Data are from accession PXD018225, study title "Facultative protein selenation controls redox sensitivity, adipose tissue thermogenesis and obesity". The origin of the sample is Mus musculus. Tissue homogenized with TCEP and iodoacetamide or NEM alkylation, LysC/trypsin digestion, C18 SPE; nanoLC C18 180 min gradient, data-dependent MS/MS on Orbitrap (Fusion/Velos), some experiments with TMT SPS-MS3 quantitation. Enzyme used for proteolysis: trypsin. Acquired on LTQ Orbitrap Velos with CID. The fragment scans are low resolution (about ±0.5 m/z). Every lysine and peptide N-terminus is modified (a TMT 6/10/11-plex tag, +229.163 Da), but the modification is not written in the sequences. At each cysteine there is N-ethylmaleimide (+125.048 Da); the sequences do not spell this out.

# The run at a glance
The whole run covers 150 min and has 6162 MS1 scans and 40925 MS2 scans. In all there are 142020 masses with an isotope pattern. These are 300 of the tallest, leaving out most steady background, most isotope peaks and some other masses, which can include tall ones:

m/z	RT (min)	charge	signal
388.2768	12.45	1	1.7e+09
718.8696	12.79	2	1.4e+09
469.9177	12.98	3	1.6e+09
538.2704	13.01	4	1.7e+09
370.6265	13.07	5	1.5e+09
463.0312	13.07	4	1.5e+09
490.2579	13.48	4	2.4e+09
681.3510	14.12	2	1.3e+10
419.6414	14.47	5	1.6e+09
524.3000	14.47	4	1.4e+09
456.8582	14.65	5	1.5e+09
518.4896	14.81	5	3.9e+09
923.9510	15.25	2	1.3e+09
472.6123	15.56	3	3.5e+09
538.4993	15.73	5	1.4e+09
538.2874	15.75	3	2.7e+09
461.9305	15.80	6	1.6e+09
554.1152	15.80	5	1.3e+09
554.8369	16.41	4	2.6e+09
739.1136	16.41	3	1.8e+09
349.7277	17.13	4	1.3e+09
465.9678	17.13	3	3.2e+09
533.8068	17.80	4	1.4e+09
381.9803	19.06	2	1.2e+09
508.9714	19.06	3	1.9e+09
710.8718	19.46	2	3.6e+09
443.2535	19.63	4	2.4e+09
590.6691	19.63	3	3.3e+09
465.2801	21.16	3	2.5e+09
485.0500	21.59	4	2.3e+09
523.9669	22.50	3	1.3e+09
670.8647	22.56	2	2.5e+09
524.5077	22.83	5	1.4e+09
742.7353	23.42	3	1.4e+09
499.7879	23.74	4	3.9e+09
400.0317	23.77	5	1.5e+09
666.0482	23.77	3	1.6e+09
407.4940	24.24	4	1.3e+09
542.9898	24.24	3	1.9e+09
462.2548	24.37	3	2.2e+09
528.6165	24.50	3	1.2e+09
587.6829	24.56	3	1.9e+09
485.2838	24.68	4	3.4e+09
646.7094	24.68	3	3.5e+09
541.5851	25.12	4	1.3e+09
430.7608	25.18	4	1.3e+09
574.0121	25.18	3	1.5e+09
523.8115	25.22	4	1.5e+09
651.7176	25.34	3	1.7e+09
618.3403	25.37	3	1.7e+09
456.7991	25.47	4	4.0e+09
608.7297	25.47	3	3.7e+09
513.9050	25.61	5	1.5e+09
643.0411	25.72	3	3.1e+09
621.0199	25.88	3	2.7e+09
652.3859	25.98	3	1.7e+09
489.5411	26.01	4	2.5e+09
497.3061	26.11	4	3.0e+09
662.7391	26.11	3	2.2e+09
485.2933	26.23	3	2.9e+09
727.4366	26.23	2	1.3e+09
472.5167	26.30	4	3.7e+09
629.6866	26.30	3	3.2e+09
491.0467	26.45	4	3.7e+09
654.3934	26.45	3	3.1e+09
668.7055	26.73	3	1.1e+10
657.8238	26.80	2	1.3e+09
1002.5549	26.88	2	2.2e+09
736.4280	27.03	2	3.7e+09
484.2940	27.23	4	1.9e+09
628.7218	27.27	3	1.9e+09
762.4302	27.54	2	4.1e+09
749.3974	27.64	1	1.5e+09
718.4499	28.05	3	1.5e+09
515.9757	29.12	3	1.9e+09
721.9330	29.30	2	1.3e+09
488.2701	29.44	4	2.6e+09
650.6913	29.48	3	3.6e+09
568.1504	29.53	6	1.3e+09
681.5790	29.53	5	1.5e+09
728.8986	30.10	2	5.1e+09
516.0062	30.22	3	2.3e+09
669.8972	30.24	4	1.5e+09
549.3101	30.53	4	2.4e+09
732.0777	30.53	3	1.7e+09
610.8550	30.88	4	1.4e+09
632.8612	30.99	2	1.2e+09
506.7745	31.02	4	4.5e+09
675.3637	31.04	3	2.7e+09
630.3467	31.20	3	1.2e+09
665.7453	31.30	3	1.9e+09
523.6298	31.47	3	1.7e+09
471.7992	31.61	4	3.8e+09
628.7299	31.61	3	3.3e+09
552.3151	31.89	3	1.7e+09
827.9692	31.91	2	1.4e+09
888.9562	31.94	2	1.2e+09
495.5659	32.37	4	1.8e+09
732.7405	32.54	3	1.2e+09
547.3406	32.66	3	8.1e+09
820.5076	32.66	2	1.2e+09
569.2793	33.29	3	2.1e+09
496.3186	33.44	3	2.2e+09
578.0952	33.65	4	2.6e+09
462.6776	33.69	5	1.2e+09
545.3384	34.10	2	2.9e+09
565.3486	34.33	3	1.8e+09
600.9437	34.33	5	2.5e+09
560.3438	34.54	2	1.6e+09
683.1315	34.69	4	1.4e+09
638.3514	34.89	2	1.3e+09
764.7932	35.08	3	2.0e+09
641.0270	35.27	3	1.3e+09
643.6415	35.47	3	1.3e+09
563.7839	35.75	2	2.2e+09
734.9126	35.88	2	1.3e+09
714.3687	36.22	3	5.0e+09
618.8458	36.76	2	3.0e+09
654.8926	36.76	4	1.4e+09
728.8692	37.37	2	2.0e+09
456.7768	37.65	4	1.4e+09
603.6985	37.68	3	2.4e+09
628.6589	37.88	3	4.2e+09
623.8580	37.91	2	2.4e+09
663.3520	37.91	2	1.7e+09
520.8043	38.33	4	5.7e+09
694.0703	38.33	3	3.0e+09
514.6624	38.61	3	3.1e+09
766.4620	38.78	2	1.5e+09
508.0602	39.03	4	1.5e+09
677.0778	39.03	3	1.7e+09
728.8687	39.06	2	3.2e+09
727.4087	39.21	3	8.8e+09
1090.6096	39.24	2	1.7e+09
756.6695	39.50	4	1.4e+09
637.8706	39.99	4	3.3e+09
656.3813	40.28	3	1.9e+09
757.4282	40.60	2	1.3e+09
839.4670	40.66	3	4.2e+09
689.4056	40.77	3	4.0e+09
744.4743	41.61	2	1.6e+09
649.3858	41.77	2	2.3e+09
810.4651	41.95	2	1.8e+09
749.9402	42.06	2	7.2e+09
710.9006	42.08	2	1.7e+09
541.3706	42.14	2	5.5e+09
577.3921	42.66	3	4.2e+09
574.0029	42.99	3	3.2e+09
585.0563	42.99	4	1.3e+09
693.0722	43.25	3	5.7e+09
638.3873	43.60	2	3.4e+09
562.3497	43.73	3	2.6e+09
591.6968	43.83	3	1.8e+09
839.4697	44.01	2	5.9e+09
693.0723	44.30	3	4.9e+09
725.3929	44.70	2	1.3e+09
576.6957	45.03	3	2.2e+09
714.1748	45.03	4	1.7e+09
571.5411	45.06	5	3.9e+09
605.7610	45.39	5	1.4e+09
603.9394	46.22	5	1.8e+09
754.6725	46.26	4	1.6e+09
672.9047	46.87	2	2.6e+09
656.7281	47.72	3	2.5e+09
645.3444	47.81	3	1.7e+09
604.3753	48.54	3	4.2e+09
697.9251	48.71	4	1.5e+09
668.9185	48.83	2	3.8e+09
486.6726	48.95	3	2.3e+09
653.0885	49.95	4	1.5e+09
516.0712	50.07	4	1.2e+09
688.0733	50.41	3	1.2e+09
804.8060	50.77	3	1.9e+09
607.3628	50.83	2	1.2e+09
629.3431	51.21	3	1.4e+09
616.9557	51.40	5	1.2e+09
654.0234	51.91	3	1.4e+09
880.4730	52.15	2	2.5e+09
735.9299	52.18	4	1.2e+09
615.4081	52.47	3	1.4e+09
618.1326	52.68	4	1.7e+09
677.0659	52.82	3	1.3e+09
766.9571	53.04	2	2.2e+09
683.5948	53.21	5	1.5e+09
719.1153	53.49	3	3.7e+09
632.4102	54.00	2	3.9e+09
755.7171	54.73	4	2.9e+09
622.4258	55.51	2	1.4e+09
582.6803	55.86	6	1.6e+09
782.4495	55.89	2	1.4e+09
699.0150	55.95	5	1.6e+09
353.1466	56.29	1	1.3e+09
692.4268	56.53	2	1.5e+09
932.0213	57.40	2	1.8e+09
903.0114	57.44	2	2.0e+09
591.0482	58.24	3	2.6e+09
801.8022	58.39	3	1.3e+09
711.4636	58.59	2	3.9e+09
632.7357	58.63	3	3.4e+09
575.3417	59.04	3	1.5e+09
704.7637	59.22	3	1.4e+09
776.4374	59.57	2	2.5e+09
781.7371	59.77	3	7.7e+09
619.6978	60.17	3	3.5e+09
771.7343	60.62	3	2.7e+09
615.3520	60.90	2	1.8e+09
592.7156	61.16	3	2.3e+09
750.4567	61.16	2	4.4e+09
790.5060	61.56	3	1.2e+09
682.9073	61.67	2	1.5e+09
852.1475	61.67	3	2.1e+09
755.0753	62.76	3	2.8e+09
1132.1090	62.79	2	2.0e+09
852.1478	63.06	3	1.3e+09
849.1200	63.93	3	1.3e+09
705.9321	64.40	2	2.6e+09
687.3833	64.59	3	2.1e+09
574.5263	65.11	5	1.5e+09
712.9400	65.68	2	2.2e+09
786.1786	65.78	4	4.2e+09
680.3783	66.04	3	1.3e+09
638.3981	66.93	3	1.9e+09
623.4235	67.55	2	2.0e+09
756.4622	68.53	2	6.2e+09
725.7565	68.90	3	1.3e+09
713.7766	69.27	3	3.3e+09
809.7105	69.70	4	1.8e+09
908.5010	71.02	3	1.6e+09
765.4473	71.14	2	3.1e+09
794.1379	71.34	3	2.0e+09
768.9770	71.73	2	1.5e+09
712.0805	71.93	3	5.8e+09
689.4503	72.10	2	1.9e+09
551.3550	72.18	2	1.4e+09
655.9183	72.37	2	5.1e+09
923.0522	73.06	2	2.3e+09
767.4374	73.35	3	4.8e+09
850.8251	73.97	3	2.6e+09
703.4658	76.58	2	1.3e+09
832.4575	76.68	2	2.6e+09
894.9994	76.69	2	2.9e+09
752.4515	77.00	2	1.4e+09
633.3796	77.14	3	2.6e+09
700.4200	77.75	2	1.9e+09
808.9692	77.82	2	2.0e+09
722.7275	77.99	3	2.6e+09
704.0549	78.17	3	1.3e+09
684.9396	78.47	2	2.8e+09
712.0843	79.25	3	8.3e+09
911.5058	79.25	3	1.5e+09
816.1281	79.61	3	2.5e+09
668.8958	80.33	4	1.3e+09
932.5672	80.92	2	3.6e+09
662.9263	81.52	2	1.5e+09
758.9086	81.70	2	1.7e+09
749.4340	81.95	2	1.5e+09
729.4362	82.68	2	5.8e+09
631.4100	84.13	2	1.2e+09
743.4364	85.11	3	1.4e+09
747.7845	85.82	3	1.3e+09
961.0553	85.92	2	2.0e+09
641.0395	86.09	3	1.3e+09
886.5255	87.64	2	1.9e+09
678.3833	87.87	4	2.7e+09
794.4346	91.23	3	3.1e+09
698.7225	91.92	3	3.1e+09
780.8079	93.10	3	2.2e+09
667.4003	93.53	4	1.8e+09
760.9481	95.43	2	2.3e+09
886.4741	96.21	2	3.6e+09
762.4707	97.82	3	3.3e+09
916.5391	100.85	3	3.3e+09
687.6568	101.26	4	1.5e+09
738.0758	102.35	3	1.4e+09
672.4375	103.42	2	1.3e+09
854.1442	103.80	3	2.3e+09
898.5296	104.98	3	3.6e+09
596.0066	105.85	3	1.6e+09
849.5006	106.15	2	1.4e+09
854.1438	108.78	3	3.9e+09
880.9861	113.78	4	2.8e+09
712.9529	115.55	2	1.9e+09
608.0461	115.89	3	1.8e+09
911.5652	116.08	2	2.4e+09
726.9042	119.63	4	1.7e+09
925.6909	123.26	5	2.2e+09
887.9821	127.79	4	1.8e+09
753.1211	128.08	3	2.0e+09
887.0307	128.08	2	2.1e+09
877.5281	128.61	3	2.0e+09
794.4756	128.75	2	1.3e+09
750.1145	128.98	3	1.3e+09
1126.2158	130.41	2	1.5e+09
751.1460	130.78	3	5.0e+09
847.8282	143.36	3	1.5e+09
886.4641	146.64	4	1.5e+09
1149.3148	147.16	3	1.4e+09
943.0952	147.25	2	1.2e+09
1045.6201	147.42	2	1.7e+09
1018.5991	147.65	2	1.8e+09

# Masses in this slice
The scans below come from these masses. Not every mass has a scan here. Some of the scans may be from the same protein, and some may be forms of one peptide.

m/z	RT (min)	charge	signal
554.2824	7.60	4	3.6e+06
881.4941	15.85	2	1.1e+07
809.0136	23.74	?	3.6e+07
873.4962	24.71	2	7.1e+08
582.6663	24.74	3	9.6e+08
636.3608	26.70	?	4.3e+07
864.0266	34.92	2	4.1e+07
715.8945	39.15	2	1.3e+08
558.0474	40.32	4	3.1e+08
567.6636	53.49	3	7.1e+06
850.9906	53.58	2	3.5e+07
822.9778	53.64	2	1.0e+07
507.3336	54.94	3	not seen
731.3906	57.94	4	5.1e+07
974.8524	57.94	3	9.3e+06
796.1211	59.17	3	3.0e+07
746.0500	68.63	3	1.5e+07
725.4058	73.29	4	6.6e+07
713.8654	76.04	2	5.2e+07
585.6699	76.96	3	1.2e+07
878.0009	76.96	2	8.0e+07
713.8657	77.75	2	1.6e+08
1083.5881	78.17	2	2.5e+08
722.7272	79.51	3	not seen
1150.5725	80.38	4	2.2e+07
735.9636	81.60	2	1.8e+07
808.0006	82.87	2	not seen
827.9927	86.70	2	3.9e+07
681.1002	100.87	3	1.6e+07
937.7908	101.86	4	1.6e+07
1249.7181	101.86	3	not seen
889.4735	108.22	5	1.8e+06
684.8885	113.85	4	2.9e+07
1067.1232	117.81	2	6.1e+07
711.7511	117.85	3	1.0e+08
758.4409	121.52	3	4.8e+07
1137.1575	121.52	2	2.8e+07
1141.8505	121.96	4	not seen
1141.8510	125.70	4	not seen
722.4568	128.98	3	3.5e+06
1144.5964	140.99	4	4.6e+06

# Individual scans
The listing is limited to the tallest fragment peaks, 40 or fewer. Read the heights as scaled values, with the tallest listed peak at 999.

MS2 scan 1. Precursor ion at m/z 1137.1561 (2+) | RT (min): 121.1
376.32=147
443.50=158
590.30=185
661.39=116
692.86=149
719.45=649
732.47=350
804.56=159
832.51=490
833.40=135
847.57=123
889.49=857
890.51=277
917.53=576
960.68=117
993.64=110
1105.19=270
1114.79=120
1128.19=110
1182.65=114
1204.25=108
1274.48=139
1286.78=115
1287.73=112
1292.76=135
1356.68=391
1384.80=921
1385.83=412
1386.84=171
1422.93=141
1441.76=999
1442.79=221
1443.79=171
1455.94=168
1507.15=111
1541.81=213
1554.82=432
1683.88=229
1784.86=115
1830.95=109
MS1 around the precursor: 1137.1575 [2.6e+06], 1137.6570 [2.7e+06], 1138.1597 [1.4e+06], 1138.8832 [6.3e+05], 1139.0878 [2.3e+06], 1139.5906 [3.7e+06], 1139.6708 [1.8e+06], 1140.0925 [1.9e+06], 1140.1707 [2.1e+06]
Identified fragments: 376.32 = y1 | 590.30 = b3 or y3 | 661.39 = y4 | 692.86 = y11^2 | 719.45 = b4 | 732.47 = y5 | 804.56 = a5 | 832.51 = b5 | 833.40 = b5 isotope | 847.57 = y6 | 889.49 = b6 | 890.51 = b6 isotope | 960.68 = y7 | 1128.19 = precursor-18^2 | 1182.65 = b9 | 1287.73 = y10 | 1384.80 = y11 | 1385.83 = y11 isotope | 1441.76 = y12 | 1442.79 = y12 isotope | 1541.81 = b12 | 1554.82 = y13 | 1683.88 = b14 or y14 | 1784.86 = b15 | 1830.95 = y15
Proposed peptide: NVFELGPPVMLDAATLK (0.99)
Protein: Interferon-related developmental regulator 1 (Ifrd1, P19182)

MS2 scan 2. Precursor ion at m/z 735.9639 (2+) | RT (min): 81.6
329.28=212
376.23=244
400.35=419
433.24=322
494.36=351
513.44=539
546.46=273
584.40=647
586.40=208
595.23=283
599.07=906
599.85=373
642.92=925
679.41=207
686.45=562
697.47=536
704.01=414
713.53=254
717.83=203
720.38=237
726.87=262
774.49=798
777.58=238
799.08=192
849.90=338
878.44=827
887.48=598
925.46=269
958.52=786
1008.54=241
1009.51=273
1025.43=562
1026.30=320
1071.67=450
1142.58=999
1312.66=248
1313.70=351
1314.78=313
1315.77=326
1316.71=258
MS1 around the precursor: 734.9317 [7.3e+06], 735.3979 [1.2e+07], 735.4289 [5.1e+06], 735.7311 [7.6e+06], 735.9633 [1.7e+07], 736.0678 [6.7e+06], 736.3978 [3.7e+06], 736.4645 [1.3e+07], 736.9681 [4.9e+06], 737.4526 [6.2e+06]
Identified fragments: 329.28 = b1 | 376.23 = y1 | 400.35 = b2 | 433.24 = y2 | 513.44 = b3 | 546.46 = y3 | 584.40 = b4 | 679.41 = b5-18 | 697.47 = b5 | 726.87 = precursor-18^2 | 774.49 = y4 | 887.48 = y5 | 925.46 = b6 | 958.52 = y6 | 1071.67 = y7 | 1142.58 = y8
Proposed peptide: VALALCLGK (0.99)
Protein: ATP-binding cassette sub-family E member 1 (Abce1, P61222)

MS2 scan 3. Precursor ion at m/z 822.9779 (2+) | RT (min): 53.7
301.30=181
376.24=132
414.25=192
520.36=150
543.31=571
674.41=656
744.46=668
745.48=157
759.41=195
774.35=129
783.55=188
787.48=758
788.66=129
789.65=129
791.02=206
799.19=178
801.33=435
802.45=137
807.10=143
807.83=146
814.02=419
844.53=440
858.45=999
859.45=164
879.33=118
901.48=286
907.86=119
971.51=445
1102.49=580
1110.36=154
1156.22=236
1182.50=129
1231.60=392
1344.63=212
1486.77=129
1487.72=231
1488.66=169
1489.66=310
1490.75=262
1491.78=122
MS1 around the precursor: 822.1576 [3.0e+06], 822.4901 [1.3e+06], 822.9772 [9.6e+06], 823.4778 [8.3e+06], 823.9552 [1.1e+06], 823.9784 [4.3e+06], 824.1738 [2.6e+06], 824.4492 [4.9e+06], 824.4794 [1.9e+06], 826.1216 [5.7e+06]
Identified fragments: 301.30 = b1 | 376.24 = y1 | 414.25 = b2 | 520.36 = y3 | 543.31 = b3 | 674.41 = b4 | 744.46 = y5 | 745.48 = y5 isotope | 759.41 = a5 | 787.48 = b5 | 788.66 = b5 isotope | 801.33 = y6 | 802.45 = y6 isotope | 814.02 = precursor-18^2 | 844.53 = b6 | 858.45 = y7 | 859.45 = y7 isotope | 901.48 = b7 | 971.51 = y8 | 1102.49 = y9 | 1182.50 = b10 | 1231.60 = y10 | 1344.63 = y11
Proposed peptide: AIEMLGGE[-18.0106]LGSK (0.85)
Protein: Fumarate hydratase, mitochondrial (Fh, P97807)

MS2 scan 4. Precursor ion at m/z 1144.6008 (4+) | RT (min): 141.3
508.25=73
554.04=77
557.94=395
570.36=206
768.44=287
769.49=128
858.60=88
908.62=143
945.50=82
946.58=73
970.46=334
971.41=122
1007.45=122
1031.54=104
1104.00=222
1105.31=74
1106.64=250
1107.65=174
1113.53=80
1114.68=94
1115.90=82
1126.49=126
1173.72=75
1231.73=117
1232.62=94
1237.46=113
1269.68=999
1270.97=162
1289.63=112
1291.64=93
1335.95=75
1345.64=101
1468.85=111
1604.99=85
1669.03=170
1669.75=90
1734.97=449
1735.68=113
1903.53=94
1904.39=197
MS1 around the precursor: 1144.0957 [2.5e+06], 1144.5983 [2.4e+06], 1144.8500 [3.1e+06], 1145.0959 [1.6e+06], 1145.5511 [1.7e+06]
Identified fragments: 508.25 = b5^2 | 554.04 = y8^2 | 557.94 = b6^2 | 570.36 = y3 | 768.44 = y5 | 1106.64 = y8 | 1107.65 = y8 isotope | 1114.68 = b6 | 1237.46 = y9 | 1291.64 = b8-17 | 1669.75 = b24^2 | 1734.97 = b25^2 | 1904.39 = b28^2
Proposed peptide: KAEEVVPPAMYQFS[+27.9949]QYVCQQTGLEMPQLPTPPK (0.20) or KAEEVVPPAMYQFSQYVCQQT[+27.9949]GLEMPQLPTPPK (0.10)
Protein: MICOS complex subunit MIC13 (Micos13, Q8R404), if the peptide is right

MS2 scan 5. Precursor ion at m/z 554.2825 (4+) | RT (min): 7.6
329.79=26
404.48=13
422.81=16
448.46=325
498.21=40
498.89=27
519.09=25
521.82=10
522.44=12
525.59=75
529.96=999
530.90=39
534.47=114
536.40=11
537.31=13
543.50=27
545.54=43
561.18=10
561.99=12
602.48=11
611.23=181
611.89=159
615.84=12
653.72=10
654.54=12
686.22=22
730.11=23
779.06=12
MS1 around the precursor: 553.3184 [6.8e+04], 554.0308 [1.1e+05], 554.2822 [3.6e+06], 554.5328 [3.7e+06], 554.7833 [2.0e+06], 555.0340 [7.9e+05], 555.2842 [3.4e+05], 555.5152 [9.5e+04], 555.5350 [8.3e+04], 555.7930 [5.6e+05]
Identified fragments: 329.79 = b5^2 | 448.46 = b8-98^2 | 498.21 = y9^2 | 529.96 = precursor-98^4 | 611.23 = y11^2
Proposed peptide: GSGARPAS[+79.9663]PESTPRPGQPR (0.75)
Protein: Perilipin-1 (Plin1, Q8CGN5), if the peptide is right

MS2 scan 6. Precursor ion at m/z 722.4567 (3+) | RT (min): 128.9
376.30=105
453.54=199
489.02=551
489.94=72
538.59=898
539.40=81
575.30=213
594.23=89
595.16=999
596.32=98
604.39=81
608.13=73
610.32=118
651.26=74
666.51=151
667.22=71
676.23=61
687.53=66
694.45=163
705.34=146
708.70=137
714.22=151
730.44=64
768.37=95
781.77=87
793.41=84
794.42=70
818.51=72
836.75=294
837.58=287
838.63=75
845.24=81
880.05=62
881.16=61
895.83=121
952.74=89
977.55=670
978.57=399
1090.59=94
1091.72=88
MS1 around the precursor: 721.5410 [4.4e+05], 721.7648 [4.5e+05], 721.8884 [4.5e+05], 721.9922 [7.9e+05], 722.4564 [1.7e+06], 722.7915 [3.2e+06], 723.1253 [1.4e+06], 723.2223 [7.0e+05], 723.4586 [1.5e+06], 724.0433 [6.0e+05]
Identified fragments: 376.30 = y1 | 453.54 = b7^2 | 489.02 = b8^2 | 538.59 = b9^2 | 595.16 = b10^2 or y8^2 | 604.39 = y3 | 768.37 = b6 | 781.77 = b13^2 | 895.83 = b15^2 | 977.55 = y6 | 978.57 = y6 isotope | 1090.59 = y7
Proposed peptide: AALVALHAVLPYLLDK (0.99)
Protein: Peroxisome biogenesis factor 10 (Pex10, B1AUE5)

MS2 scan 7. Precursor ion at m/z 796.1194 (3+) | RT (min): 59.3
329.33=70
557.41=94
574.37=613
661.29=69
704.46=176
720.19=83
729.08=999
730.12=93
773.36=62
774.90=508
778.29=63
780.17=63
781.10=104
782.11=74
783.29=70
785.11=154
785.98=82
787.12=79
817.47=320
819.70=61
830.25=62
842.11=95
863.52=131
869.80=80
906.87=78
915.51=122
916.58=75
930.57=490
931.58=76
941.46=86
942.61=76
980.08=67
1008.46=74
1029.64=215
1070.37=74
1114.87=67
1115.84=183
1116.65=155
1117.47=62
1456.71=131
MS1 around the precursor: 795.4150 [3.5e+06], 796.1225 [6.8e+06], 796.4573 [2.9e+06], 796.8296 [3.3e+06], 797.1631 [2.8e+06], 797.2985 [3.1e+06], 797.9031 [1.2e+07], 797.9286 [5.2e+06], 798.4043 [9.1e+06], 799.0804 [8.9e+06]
Identified fragments: 329.33 = b1 | 557.41 = b3 | 574.37 = y6 or y9^2 | 661.29 = y7 | 704.46 = b4 | 720.19 = y12-18^2 or y12-17^2 | 729.08 = y12^2 | 773.36 = y8-17 | 817.47 = b5 | 842.11 = y14^2 | 863.52 = b11^2 | 915.51 = y15^2 | 930.57 = b6 | 931.58 = b6 isotope | 980.08 = y16^2 | 1029.64 = y17^2 | 1456.71 = y12
Proposed peptide: VVEFLLPPDKESAPSSGR (0.99)
Protein: Perilipin-1 (Plin1, Q8CGN5)

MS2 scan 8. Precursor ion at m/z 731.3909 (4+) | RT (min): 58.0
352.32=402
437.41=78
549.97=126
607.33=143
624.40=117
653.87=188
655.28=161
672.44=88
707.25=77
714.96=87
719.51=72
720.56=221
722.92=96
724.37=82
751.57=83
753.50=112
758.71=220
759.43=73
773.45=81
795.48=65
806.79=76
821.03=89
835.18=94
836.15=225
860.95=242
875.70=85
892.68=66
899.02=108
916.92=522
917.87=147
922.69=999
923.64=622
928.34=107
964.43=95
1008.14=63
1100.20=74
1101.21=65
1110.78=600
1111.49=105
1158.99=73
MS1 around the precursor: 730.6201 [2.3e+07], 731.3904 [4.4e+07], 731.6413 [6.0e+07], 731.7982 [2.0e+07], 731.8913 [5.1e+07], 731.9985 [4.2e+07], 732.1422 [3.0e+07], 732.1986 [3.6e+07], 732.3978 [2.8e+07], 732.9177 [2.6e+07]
Identified fragments: 352.32 = y5^2 | 607.33 = b3 | 653.87 = y14^3 | 836.15 = b10^2 | 860.95 = y19^3 | 892.68 = b11^2 | 916.92 = b19^3 | 928.34 = b12^2 | 964.43 = b6 | 1110.78 = b15^2 | 1158.99 = y17^2
Proposed peptide: IYTPMEYKGELASYDMQLRR (0.99)
Protein: Isocitrate dehydrogenase [NAD] subunit, mitochondrial (Idh3b, Q91VA7)

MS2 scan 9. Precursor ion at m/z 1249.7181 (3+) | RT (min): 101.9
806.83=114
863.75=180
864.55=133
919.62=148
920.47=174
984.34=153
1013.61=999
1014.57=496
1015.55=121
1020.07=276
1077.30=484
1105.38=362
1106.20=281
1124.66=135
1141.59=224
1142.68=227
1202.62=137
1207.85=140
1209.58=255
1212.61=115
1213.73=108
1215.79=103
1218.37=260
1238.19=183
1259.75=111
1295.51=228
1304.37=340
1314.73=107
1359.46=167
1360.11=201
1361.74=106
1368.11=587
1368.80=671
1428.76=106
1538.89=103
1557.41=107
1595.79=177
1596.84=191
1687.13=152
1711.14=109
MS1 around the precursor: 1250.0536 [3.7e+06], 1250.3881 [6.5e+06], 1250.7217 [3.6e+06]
Identified fragments: 863.75 = b11^2 | 984.34 = b13^2 | 1013.61 = y7 | 1014.57 = y7 isotope | 1020.07 = b14^2 | 1105.38 = b16^2 | 1141.59 = y8 | 1212.61 = y9 | 1213.73 = y9 isotope | 1314.73 = b7 | 1368.11 = b21^2 | 1538.89 = y12 | 1595.79 = y13 | 1596.84 = y13 isotope
Proposed peptide: FIAKPCAIALNIQANGPQTAQPNAILEK (0.90)
Protein: Ceramide synthase 6 (Cers6, Q8C172)

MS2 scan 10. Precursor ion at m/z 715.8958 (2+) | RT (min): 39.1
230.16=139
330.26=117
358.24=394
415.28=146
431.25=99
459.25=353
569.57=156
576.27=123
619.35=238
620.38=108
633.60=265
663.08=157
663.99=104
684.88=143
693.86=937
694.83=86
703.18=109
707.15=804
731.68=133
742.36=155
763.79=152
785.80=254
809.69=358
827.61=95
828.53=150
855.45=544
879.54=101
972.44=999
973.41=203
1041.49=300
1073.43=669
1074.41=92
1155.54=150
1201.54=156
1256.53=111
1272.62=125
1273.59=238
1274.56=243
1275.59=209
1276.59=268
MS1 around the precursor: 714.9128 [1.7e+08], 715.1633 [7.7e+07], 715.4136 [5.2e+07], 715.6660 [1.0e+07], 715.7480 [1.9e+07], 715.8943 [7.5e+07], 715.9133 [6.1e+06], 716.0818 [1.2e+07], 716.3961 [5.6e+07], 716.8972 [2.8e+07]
Identified fragments: 330.26 = a1 | 358.24 = b1 | 431.25 = a2 | 459.25 = b2 | 576.27 = y4 | 707.15 = precursor-18^2 | 742.36 = b4 | 855.45 = b5 | 972.44 = y7 | 973.41 = y7 isotope | 1041.49 = b6 | 1073.43 = y8 | 1074.41 = y8 isotope | 1155.54 = b7 | 1256.53 = b8
Proposed peptide: QTPWLWNTR (0.99)
Protein: Ceramide synthase 6 (Cers6, Q8C172)

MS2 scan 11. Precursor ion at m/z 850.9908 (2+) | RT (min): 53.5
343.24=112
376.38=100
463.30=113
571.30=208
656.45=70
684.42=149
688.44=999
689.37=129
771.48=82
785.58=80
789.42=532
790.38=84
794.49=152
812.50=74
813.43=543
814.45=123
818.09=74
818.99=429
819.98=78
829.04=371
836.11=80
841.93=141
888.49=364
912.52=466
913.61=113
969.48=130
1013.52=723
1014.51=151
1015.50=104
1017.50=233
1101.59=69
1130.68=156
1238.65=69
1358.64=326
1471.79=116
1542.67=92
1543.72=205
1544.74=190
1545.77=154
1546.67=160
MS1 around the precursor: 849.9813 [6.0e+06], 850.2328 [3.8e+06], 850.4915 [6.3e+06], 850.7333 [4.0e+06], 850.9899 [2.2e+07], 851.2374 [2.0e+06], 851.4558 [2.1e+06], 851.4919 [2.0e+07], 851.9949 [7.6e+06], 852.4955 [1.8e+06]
Identified fragments: 343.24 = b1 | 376.38 = y1 | 463.30 = y2 | 571.30 = b2 | 656.45 = a3 | 684.42 = b3 | 688.44 = y4 | 689.37 = y4 isotope | 771.48 = y5-18 | 785.58 = a4 | 789.42 = y5 | 790.38 = y5 isotope | 813.43 = b4 | 814.45 = b4 isotope | 841.93 = precursor-18^2 | 888.49 = y6 | 912.52 = b5 | 913.61 = b5 isotope | 1013.52 = b6 | 1014.51 = b6 isotope | 1017.50 = y7 | 1130.68 = y8 | 1238.65 = b8 | 1358.64 = y9
Proposed peptide: LCIEVTPQSK (0.99)
Protein: ATP-binding cassette sub-family E member 1 (Abce1, P61222)

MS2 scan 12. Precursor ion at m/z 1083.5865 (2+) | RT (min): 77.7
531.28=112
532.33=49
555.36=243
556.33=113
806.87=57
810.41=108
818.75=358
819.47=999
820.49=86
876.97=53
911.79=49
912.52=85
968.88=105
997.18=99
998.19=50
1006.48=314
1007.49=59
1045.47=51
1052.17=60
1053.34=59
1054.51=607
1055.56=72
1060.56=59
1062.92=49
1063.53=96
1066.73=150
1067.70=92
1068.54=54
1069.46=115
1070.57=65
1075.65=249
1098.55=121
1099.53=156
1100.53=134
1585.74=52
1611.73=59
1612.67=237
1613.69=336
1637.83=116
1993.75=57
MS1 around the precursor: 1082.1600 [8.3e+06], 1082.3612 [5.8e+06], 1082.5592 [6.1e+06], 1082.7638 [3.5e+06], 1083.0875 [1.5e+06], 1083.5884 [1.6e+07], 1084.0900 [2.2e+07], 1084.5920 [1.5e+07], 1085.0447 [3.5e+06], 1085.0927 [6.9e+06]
Identified fragments: 531.28 = b3 | 532.33 = b3 isotope | 555.36 = y5 | 556.33 = y5 isotope | 818.75 = y14^2 | 912.52 = b6 | 1098.55 = y10 | 1611.73 = b12
Proposed peptide: VSDSFFRPSVMEPILGR (0.90)
Protein: Perilipin-1 (Plin1, Q8CGN5)

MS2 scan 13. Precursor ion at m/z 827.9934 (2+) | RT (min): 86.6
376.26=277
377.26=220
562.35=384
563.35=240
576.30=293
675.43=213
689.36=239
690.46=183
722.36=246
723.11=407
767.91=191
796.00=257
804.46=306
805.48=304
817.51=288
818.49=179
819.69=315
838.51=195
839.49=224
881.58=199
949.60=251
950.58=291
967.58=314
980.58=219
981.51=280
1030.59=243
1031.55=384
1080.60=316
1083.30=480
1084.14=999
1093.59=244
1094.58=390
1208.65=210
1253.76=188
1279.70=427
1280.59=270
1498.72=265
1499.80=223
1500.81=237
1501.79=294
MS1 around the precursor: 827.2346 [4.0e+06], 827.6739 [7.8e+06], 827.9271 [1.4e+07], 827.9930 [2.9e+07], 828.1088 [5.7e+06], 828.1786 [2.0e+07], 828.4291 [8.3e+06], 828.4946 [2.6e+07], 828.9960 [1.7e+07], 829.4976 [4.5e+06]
Identified fragments: 376.26 = y1 | 377.26 = b1 | 562.35 = y2 | 576.30 = b3 | 675.43 = y3 | 689.36 = b4 | 817.51 = b5 | 818.49 = b5 isotope | 838.51 = y4 | 949.60 = y5-17 | 980.58 = b6 | 1093.59 = b7 | 1279.70 = b8 | 1280.59 = b8 isotope
Proposed peptide: FAQLQYLWK (0.99)
Protein: Solute carrier family 66 member 3 (Slc66a3, Q8C6U2)

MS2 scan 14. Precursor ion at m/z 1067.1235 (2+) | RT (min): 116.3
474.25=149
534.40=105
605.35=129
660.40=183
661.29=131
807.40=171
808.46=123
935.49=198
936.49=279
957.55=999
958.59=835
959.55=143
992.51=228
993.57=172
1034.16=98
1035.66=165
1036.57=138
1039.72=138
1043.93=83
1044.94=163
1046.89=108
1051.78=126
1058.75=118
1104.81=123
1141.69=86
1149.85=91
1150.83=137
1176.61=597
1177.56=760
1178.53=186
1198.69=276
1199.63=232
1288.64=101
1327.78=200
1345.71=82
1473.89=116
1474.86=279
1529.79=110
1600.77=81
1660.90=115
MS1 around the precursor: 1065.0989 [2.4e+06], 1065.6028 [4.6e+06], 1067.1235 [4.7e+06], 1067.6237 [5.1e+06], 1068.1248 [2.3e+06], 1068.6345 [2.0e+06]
Identified fragments: 474.25 = b2 | 534.40 = y3 | 605.35 = y4 | 660.40 = b3 | 807.40 = b4 | 935.49 = b5 | 957.55 = y8 | 992.51 = b6 | 993.57 = b6 isotope | 1141.69 = y10 | 1176.61 = b8 | 1198.69 = y11 | 1199.63 = y11 isotope | 1473.89 = y13
Proposed peptide: MLWFQGAIPAAIASAK (0.99)
Protein: UBX domain-containing protein 4 (Ubxn4, Q8VCH8)

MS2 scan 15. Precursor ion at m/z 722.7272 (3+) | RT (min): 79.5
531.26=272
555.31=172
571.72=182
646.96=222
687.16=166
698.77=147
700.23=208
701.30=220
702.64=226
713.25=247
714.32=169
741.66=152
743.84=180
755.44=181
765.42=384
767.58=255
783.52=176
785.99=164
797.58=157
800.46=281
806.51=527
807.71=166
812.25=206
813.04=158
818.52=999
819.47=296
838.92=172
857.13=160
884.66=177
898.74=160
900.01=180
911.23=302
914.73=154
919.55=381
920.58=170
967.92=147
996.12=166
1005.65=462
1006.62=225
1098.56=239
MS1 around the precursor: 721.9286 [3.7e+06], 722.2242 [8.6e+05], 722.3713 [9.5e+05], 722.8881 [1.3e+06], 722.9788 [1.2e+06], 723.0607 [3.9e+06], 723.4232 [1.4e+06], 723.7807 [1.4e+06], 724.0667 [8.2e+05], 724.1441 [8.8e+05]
Same neutral mass as scan 12, at another charge, but 2 min later. The peaks in common include scan 12's b3, y5, y10 and y14^2.
Identified fragments: 531.26 = b3 | 555.31 = y5 | 701.30 = y12^2 | 765.42 = b5 | 806.51 = b12^2 | 818.52 = y14^2 | 911.23 = b14^2 | 919.55 = y16^2 | 967.92 = b15^2 | 1098.56 = y10
Proposed peptide: VSDSFFRPSVMEPILGR (0.99)
Protein: Perilipin-1 (Plin1, Q8CGN5)

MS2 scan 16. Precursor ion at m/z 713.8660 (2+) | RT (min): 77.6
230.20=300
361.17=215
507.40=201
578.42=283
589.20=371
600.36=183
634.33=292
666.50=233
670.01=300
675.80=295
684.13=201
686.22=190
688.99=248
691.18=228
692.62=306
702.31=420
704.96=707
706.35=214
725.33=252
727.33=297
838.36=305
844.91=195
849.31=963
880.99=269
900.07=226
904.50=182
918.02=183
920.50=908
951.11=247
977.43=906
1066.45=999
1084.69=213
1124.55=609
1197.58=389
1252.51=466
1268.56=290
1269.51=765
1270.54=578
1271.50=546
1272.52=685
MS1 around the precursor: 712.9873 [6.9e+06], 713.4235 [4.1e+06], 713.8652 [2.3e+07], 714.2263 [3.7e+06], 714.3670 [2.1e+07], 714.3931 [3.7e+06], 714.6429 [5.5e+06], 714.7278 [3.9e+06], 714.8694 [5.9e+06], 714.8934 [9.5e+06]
Identified fragments: 361.17 = b1 | 507.40 = y4 | 578.42 = y5 | 589.20 = b2 | 702.31 = b3 | 704.96 = precursor-18^2 | 725.33 = y6 | 838.36 = y7 | 849.31 = b4 | 920.50 = b5 | 977.43 = b6 | 1066.45 = y8 | 1124.55 = b7 | 1252.51 = b8
Proposed peptide: MCLFAGFQR (0.99)
Protein: Heterogeneous nuclear ribonucleoprotein U (Hnrnpu, Q8VEK3)

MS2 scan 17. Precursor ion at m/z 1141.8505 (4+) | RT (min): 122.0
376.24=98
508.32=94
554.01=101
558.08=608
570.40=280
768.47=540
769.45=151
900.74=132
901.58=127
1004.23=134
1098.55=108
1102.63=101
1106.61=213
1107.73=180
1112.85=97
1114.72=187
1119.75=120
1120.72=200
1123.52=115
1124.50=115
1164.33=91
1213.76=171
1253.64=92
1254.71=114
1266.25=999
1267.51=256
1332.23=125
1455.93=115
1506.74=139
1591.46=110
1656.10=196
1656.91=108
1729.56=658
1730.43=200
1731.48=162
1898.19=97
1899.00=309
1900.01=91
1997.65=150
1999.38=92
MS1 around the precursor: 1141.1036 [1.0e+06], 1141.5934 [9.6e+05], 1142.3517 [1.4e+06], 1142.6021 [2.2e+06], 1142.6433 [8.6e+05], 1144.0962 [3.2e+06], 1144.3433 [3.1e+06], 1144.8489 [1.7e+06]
Identified fragments: 376.24 = y1 | 508.32 = b5^2 | 554.01 = y8^2 | 558.08 = b6^2 | 570.40 = y3 | 768.47 = y5 | 1106.61 = y8 | 1107.73 = y8 isotope | 1114.72 = b6 | 1164.33 = b16^2 | 1213.76 = b17^2 | 1253.64 = y9 | 1455.93 = b20^2 | 1506.74 = b21^2 | 1591.46 = b23^2 | 1656.10 = b24^2 | 1729.56 = b25^2 | 1997.65 = b30^2
Proposed peptide: KAEEVVPPAMYQFSQYVCQQTGLEM[+15.9949]PQLPTPPK selected as M+1 (0.85)
Protein: MICOS complex subunit MIC13 (Micos13, Q8R404)

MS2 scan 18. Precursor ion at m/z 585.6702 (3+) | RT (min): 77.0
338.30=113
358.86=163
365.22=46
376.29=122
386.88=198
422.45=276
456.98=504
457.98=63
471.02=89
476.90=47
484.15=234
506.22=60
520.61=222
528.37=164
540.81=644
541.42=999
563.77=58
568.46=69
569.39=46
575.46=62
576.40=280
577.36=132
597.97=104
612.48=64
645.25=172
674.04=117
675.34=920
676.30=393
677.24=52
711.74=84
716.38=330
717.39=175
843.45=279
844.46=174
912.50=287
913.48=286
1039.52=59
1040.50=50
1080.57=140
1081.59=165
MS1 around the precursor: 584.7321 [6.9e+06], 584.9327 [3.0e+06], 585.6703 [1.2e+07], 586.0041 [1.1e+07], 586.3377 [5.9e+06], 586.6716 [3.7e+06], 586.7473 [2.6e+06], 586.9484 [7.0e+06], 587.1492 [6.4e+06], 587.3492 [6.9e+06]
Identified fragments: 338.30 = b4^2 | 358.86 = y6^2 | 386.88 = b5^2 | 422.45 = b6^2 | 456.98 = y8^2 | 471.02 = b7^2 | 506.22 = y4 | 520.61 = b8^2 | 540.81 = y10^2 | 576.40 = b3 | 577.36 = b3 isotope | 675.34 = b4 | 676.30 = b4 isotope | 716.38 = y6 | 717.39 = y6 isotope | 843.45 = b6 | 844.46 = b6 isotope | 912.50 = y8 | 1039.52 = b8 | 1080.57 = y10
Proposed peptide: MSQVPAPVPLMSLR (0.90)
Protein: Serine/arginine repetitive matrix protein 2 (Srrm2, Q8BTI8)

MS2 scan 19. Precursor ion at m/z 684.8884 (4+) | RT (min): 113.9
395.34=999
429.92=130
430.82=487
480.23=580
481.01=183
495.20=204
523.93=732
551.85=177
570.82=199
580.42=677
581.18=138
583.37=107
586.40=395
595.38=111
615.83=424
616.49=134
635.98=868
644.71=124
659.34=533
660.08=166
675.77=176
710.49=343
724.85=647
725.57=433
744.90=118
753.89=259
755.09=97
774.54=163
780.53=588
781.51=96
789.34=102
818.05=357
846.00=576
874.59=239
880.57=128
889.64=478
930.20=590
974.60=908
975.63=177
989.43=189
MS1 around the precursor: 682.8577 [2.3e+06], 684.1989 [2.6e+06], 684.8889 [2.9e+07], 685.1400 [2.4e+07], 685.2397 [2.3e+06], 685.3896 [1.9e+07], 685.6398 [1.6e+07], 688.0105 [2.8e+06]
Identified fragments: 710.49 = b11^2 | 744.90 = b12-18^2 | 753.89 = b12^2 | 780.53 = b13-18^2 | 789.34 = b13^2 | 846.00 = b14^2 | 880.57 = b15-18^2 | 889.64 = b15^2 | 930.20 = y16^2 | 974.60 = b17^2 | 989.43 = b7
Proposed peptide: DSWNSGIISVMSALSVAPSKAR selected as M+2 (0.60)
Protein: MICOS complex subunit MIC13 (Micos13, Q8R404), if the peptide is right

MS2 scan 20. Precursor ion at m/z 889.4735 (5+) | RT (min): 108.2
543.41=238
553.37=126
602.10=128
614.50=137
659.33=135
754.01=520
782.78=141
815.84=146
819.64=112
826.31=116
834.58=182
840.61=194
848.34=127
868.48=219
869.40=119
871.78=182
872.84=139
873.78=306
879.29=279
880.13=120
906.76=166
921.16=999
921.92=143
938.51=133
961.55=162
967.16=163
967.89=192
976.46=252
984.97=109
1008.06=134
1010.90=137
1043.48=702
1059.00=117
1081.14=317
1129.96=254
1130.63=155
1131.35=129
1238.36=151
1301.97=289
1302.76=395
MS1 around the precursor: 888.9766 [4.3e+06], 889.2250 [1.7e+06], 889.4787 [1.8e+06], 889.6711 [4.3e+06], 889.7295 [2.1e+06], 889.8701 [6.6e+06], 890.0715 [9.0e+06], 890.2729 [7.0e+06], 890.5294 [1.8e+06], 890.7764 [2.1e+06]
Identified fragments: 543.41 = b3 | 848.34 = y18^3 | 921.16 = y14^2 | 1129.96 = b16^2 or y25^3 | 1238.36 = b18^2
Proposed peptide: SLLPNSSQDELMEVEKSEQPLSQVLPSLS[+79.9663]PEHK (0.35) or SLLPNSSQDELMEVEKSEQPLSQVLPS[+79.9663]LSPEHK (0.25)
Protein: Serine/arginine repetitive matrix protein 2 (Srrm2, Q8BTI8), if the peptide is right

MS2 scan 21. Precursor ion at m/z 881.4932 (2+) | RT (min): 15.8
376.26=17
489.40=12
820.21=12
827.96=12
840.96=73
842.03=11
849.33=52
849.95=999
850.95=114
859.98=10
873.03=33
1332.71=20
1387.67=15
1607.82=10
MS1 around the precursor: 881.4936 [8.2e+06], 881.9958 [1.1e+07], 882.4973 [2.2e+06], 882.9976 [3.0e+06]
Identified fragments: 376.26 = y1 | 489.40 = y2
Proposed peptide: HTM[+15.9949]QTTAWALK (0.60)
Protein: Perilipin-1 (Plin1, Q8CGN5), if the peptide is right

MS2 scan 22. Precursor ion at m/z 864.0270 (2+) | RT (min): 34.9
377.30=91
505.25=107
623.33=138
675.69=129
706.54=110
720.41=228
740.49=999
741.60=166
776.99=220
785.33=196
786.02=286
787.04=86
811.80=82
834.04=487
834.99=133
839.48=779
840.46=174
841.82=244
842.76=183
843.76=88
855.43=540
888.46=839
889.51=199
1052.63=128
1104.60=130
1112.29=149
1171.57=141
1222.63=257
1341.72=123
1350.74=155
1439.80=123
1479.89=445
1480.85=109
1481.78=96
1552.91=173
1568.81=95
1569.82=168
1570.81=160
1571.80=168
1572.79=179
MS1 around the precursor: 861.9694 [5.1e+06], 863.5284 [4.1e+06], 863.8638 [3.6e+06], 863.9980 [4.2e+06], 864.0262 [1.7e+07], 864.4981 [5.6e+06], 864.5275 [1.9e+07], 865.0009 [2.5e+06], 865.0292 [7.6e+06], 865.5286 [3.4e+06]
Identified fragments: 505.25 = y2 | 855.43 = precursor-18^2 | 1052.63 = b7 | 1222.63 = b9 | 1341.72 = y10
Proposed peptide: RGWVINPLGEK (0.50)
Protein: Anion exchange protein 2 (Slc4a2, P13808), if the peptide is right

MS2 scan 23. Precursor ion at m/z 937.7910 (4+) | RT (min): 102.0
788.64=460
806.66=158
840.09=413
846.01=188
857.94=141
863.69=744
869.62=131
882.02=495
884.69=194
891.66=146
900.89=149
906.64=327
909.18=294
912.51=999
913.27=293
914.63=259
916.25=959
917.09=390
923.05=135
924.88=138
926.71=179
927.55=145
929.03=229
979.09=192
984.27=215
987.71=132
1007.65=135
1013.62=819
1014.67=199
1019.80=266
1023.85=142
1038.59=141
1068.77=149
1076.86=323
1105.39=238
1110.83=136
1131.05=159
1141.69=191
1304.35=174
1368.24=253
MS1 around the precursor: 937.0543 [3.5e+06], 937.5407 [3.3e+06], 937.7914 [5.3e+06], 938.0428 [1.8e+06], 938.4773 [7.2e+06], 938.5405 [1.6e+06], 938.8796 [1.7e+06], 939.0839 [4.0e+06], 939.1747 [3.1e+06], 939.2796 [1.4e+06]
Identified fragments: 806.66 = b10^2 | 863.69 = b11^2 | 984.27 = b13^2 | 987.71 = a5 | 1013.62 = y7 | 1014.67 = y7 isotope | 1019.80 = b14^2 | 1068.77 = y18^2 | 1076.86 = b15^2 | 1105.39 = b16^2 | 1141.69 = y8 | 1368.24 = b21^2
Proposed peptide: FIAKPCAIALNIQANGPQTAQPNAILEK selected as M+1 (0.45) or FIAKPCAIALNIQAN[+0.9840]GPQTAQPNAILEK (0.15)
Protein: Ceramide synthase 6 (Cers6, Q8C172), if the peptide is right

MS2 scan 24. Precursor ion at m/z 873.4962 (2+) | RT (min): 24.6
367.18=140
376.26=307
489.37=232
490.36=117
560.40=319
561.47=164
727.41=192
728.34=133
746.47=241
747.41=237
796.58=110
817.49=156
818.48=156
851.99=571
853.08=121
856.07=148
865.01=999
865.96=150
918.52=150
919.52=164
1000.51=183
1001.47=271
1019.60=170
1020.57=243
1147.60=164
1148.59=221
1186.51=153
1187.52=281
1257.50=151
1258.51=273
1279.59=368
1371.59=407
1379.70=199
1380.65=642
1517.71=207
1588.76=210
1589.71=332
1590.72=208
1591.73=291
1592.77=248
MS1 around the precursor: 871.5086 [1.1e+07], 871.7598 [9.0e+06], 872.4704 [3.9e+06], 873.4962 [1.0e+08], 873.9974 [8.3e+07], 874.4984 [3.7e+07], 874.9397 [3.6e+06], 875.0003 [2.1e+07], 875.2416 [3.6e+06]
Identified fragments: 367.18 = b1 | 376.26 = y1 | 489.37 = y2 | 560.40 = y3 | 727.41 = b4 | 746.47 = y4 | 817.49 = y5 | 918.52 = y6 | 1000.51 = b7 | 1019.60 = y7 | 1147.60 = y8 | 1186.51 = b8 | 1257.50 = b9 | 1379.70 = y10
Proposed peptide: HTMQTTAWALK (0.99)
Protein: Perilipin-1 (Plin1, Q8CGN5)

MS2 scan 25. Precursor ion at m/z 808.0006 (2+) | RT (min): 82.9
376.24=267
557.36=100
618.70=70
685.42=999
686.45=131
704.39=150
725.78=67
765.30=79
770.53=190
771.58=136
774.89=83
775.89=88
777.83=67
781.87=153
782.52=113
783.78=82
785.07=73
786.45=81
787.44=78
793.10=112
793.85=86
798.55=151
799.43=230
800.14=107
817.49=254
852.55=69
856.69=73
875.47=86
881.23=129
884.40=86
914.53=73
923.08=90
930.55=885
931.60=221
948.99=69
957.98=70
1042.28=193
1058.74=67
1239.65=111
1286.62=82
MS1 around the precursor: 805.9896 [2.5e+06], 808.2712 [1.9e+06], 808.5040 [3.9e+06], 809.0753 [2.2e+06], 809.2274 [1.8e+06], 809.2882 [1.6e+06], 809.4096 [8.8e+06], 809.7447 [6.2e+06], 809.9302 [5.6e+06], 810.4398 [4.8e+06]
Against scan 7, this peptide measures about 771.35 Da lighter. Shared peaks include that scan's b3, b4, b5 and b6. Moved by the same mass: scan 7's y12 to 685.42 (y4 here).
Identified fragments: 376.24 = y1 | 557.36 = b3 | 685.42 = y4 | 704.39 = b4 | 798.55 = y5 | 817.49 = b5 | 930.55 = b6 | 931.60 = b6 isotope | 1058.74 = y7 | 1239.65 = b9 | 1286.62 = y9
Proposed peptide: VVEFLLPPDK (0.99)
Protein: Perilipin-1 (Plin1, Q8CGN5)

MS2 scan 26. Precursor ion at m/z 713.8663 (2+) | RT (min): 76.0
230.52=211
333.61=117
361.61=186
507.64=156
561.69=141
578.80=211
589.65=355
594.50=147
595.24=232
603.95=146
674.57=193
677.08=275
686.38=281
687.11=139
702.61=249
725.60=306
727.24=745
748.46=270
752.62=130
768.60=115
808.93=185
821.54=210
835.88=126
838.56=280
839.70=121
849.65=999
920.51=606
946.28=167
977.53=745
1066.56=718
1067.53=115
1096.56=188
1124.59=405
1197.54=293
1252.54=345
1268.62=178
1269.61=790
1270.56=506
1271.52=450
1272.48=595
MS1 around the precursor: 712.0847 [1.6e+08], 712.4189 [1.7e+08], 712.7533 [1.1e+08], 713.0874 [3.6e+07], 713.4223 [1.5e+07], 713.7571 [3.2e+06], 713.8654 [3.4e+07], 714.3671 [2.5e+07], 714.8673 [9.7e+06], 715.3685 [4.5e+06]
Same precursor as scan 16, but 2 min earlier. Shared peaks include that scan's b4, b5, b6, b7, b8, y6, y7 and y8.
Identified fragments: 589.65 = b2 | 674.57 = a3 | 702.61 = b3 | 725.60 = y6 | 821.54 = y7-17 or a4 | 838.56 = y7 | 839.70 = y7 isotope | 849.65 = b4 | 920.51 = b5 | 977.53 = b6 | 1066.56 = y8 | 1067.53 = y8 isotope | 1124.59 = b7 | 1252.54 = b8
Proposed peptide: MCLFAGFQR (0.99)
Protein: Heterogeneous nuclear ribonucleoprotein U (Hnrnpu, Q8VEK3)

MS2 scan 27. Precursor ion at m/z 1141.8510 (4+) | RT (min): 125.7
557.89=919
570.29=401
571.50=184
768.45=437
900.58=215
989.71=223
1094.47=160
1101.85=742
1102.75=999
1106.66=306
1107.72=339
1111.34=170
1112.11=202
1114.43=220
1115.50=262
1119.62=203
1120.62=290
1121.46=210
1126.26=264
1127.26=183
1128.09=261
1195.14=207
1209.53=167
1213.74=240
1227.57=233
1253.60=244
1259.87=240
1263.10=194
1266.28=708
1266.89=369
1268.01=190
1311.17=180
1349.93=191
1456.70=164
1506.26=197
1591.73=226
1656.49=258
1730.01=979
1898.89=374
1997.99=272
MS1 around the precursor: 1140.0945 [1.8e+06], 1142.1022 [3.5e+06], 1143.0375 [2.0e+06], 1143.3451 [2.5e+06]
Identified fragments: 557.89 = b6^2 | 570.29 = y3 | 768.45 = y5 | 1106.66 = y8 | 1213.74 = b17^2 | 1253.60 = y9 | 1506.26 = b21^2 | 1591.73 = b23^2 | 1898.89 = b28^2 | 1997.99 = b30^2
Proposed peptide: KAEEVVPPAMYQFSQYVCQQTGLEM[+15.9949]PQLPTPPK selected as M+1 (0.30) or KAEEVVPPAMYQFSQYVCQQ[+0.9840]TGLEM[+15.9949]PQLPTPPK (0.25) or KAEEVVPPAMYQFSQYVCQ[+0.9840]QTGLEM[+15.9949]PQLPTPPK (0.20) or KAEEVVPPAMYQ[+0.9840]FSQYVCQQTGLEM[+15.9949]PQLPTPPK (0.05)
Protein: MICOS complex subunit MIC13 (Micos13, Q8R404), if the peptide is right

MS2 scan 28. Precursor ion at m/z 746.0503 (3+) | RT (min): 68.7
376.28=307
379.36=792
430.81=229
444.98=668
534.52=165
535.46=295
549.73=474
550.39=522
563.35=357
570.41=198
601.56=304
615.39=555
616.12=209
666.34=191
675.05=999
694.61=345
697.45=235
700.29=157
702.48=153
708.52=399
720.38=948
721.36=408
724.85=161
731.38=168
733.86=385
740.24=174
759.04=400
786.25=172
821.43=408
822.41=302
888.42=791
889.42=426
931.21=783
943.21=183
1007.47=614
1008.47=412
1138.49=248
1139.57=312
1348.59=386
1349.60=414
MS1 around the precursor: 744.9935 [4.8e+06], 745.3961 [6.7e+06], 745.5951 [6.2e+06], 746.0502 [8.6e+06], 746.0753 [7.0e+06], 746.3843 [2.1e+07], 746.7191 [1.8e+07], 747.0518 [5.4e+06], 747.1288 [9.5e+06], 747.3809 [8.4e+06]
Identified fragments: 379.36 = b5^2 | 444.98 = b6^2 | 535.46 = a3 | 549.73 = b8^2 | 563.35 = b3 | 615.39 = b9^2 | 675.05 = y11^2 | 700.29 = b4 | 708.52 = b10^2 | 720.38 = y6 | 721.36 = y6 isotope | 731.38 = y12-18^2 | 759.04 = b11^2 | 821.43 = y7 | 888.42 = b6 | 889.42 = b6 isotope | 1007.47 = y8 | 1008.47 = y8 isotope | 1138.49 = y9 | 1348.59 = y11
Proposed peptide: AVYHGMPLMWTPGYLDR (0.99)
Protein: Small ribosomal subunit protein mS27 (Mrps27, Q8BK72)

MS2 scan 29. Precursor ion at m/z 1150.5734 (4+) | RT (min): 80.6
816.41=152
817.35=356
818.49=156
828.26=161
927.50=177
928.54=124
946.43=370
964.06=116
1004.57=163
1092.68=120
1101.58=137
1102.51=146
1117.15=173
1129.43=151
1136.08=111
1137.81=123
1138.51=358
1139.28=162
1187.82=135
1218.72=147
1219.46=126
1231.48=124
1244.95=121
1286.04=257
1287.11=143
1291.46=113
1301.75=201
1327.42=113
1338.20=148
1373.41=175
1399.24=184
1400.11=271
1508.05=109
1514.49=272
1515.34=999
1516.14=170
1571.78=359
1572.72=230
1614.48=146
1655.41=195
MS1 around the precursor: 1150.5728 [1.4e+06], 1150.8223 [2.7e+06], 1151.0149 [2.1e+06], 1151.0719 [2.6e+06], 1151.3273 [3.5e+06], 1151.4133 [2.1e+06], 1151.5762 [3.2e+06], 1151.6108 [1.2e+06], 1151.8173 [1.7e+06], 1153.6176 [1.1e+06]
Identified fragments: 817.35 = y5 | 818.49 = y5 isotope | 927.50 = b7 | 928.54 = b7 isotope | 946.43 = y6 | 1138.51 = b9-18 | 1218.72 = b22-18^2 | 1244.95 = y21^2 | 1291.46 = y9 | 1571.78 = b13 | 1572.72 = b13 isotope | 1614.48 = y28^2
Proposed peptide: VVTSPDVQTSEAQPQEGEDGLGSANLVEQLDTEEPEQSK (0.60)
Protein: Small ribosomal subunit protein mS27 (Mrps27, Q8BK72), if the peptide is right

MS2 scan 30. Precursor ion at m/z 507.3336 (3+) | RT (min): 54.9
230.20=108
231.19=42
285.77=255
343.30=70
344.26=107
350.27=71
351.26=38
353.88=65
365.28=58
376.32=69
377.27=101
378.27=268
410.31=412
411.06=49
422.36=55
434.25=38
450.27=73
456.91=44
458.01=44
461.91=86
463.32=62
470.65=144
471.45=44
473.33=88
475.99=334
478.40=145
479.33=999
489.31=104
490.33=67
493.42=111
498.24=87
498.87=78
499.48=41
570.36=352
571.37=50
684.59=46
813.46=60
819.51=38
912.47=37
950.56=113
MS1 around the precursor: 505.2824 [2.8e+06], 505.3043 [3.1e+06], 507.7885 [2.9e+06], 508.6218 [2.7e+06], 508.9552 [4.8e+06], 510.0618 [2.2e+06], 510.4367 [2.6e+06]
Identified fragments: 285.77 = y3^2 | 343.30 = b1 | 353.88 = b4^2 | 376.32 = y1 | 410.31 = b5^2 | 473.33 = y2 | 475.99 = b6^2 | 570.36 = y3 | 571.37 = y3 isotope | 819.51 = b5 | 950.56 = b6
Proposed peptide: LHLLLMPPK (0.99)
Protein: Anion exchange protein 2 (Slc4a2, P13808)

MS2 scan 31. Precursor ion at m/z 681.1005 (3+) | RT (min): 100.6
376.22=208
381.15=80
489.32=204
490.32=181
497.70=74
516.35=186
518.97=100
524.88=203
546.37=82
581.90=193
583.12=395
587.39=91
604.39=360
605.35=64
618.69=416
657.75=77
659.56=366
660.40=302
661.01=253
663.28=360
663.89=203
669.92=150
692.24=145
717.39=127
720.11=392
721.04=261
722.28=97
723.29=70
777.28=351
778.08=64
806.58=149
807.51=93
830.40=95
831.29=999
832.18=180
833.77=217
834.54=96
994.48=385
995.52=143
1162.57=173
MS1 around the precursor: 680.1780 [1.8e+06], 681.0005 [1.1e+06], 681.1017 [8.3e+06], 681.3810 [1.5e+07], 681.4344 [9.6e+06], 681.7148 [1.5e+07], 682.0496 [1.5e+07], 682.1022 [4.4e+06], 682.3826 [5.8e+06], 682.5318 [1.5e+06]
Identified fragments: 376.22 = y1 | 489.32 = y2 | 518.97 = b7^2 | 583.12 = b8^2 | 618.69 = b9^2 | 657.75 = y10^2 | 659.56 = y4 | 692.24 = b10^2 | 777.28 = b12^2 | 806.58 = y5 | 833.77 = b13^2
Proposed peptide: RMPIPVIQAFGILK (0.99)
Protein: Fumarate hydratase, mitochondrial (Fh, P97807)

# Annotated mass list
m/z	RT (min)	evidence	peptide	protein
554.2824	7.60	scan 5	GSGARPAS[+79.9663]PESTPRPGQPR (uncertain)	Plin1, if the peptide is right
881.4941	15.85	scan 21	HTM[+15.9949]QTTAWALK (uncertain)	Plin1, if the peptide is right
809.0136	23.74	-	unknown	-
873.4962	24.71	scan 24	HTMQTTAWALK	Plin1
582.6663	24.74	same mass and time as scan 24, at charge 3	HTMQTTAWALK	Plin1
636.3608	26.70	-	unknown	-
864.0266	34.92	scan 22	RGWVINPLGEK (uncertain)	Slc4a2, if the peptide is right
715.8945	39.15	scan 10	QTPWLWNTR	Cers6
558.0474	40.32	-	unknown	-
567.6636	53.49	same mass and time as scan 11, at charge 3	LCIEVTPQSK	Abce1
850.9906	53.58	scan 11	LCIEVTPQSK	Abce1
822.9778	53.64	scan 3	AIEMLGGE[-18.0106]LGSK	Fh
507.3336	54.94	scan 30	LHLLLMPPK	Slc4a2
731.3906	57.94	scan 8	IYTPMEYKGELASYDMQLRR	Idh3b
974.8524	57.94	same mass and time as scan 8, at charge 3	IYTPMEYKGELASYDMQLRR	Idh3b
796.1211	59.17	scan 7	VVEFLLPPDKESAPSSGR	Plin1
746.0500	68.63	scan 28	AVYHGMPLMWTPGYLDR	Mrps27
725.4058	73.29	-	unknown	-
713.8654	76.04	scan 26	MCLFAGFQR	Hnrnpu
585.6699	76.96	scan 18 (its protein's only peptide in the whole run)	MSQVPAPVPLMSLR	Srrm2 (rests on one peptide)
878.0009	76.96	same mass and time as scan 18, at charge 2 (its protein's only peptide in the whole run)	MSQVPAPVPLMSLR	Srrm2 (rests on one peptide)
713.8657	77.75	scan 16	MCLFAGFQR	Hnrnpu
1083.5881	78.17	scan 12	VSDSFFRPSVMEPILGR	Plin1
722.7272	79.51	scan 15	VSDSFFRPSVMEPILGR	Plin1
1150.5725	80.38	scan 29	VVTSPDVQTSEAQPQEGEDGLGSANLVEQLDTEEPEQSK (uncertain)	Mrps27, if the peptide is right
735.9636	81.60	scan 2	VALALCLGK	Abce1
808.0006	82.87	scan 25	VVEFLLPPDK	Plin1
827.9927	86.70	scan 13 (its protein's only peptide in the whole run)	FAQLQYLWK	Slc66a3 (rests on one peptide)
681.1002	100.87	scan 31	RMPIPVIQAFGILK	Fh
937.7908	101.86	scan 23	FIAKPCAIALNIQANGPQTAQPNAILEK selected as M+1 (only a guess)	Cers6, if the peptide is right
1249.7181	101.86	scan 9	FIAKPCAIALNIQANGPQTAQPNAILEK	Cers6
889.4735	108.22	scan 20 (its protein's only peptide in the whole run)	SLLPNSSQDELMEVEKSEQPLSQVLPSLS[+79.9663]PEHK (only a guess)	Srrm2, if the peptide is right (rests on one peptide)
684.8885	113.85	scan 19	DSWNSGIISVMSALSVAPSKAR selected as M+2 (uncertain)	Micos13, if the peptide is right
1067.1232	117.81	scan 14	MLWFQGAIPAAIASAK	Ubxn4
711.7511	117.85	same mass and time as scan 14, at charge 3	MLWFQGAIPAAIASAK	Ubxn4
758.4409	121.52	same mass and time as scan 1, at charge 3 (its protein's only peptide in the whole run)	NVFELGPPVMLDAATLK	Ifrd1 (rests on one peptide)
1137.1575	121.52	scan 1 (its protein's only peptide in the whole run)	NVFELGPPVMLDAATLK	Ifrd1 (rests on one peptide)
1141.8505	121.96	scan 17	KAEEVVPPAMYQFSQYVCQQTGLEM[+15.9949]PQLPTPPK selected as M+1	Micos13
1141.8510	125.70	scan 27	KAEEVVPPAMYQFSQYVCQQTGLEM[+15.9949]PQLPTPPK selected as M+1 (only a guess)	Micos13, if the peptide is right
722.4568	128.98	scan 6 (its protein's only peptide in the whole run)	AALVALHAVLPYLLDK	Pex10 (rests on one peptide)
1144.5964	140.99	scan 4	KAEEVVPPAMYQFS[+27.9949]QYVCQQTGLEMPQLPTPPK (only a guess)	Micos13, if the peptide is right

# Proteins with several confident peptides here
- Scans 2 and 11: 2 peptides of ATP-binding cassette sub-family E member 1 (Abce1, P61222). These scans cover residues 37-46 and 470-478 of its 599 residues.
- Scans 3 and 31: 2 peptides of Fumarate hydratase, mitochondrial (Fh, P97807). These scans cover residues 84-97 and 158-169 of its 507 residues.
- Scans 7, 12, 15, 24 and 25: 4 peptides of Perilipin-1 (Plin1, Q8CGN5). These scans cover residues 187-204, 231-241 and 491-507 of its 517 residues. Scans 5 and 21 may belong here too.
- Scans 9 and 10: 2 peptides of Ceramide synthase 6 (Cers6, Q8C172). These scans cover residues 58-85 and 155-163 of its 384 residues. Scan 23 may belong here too.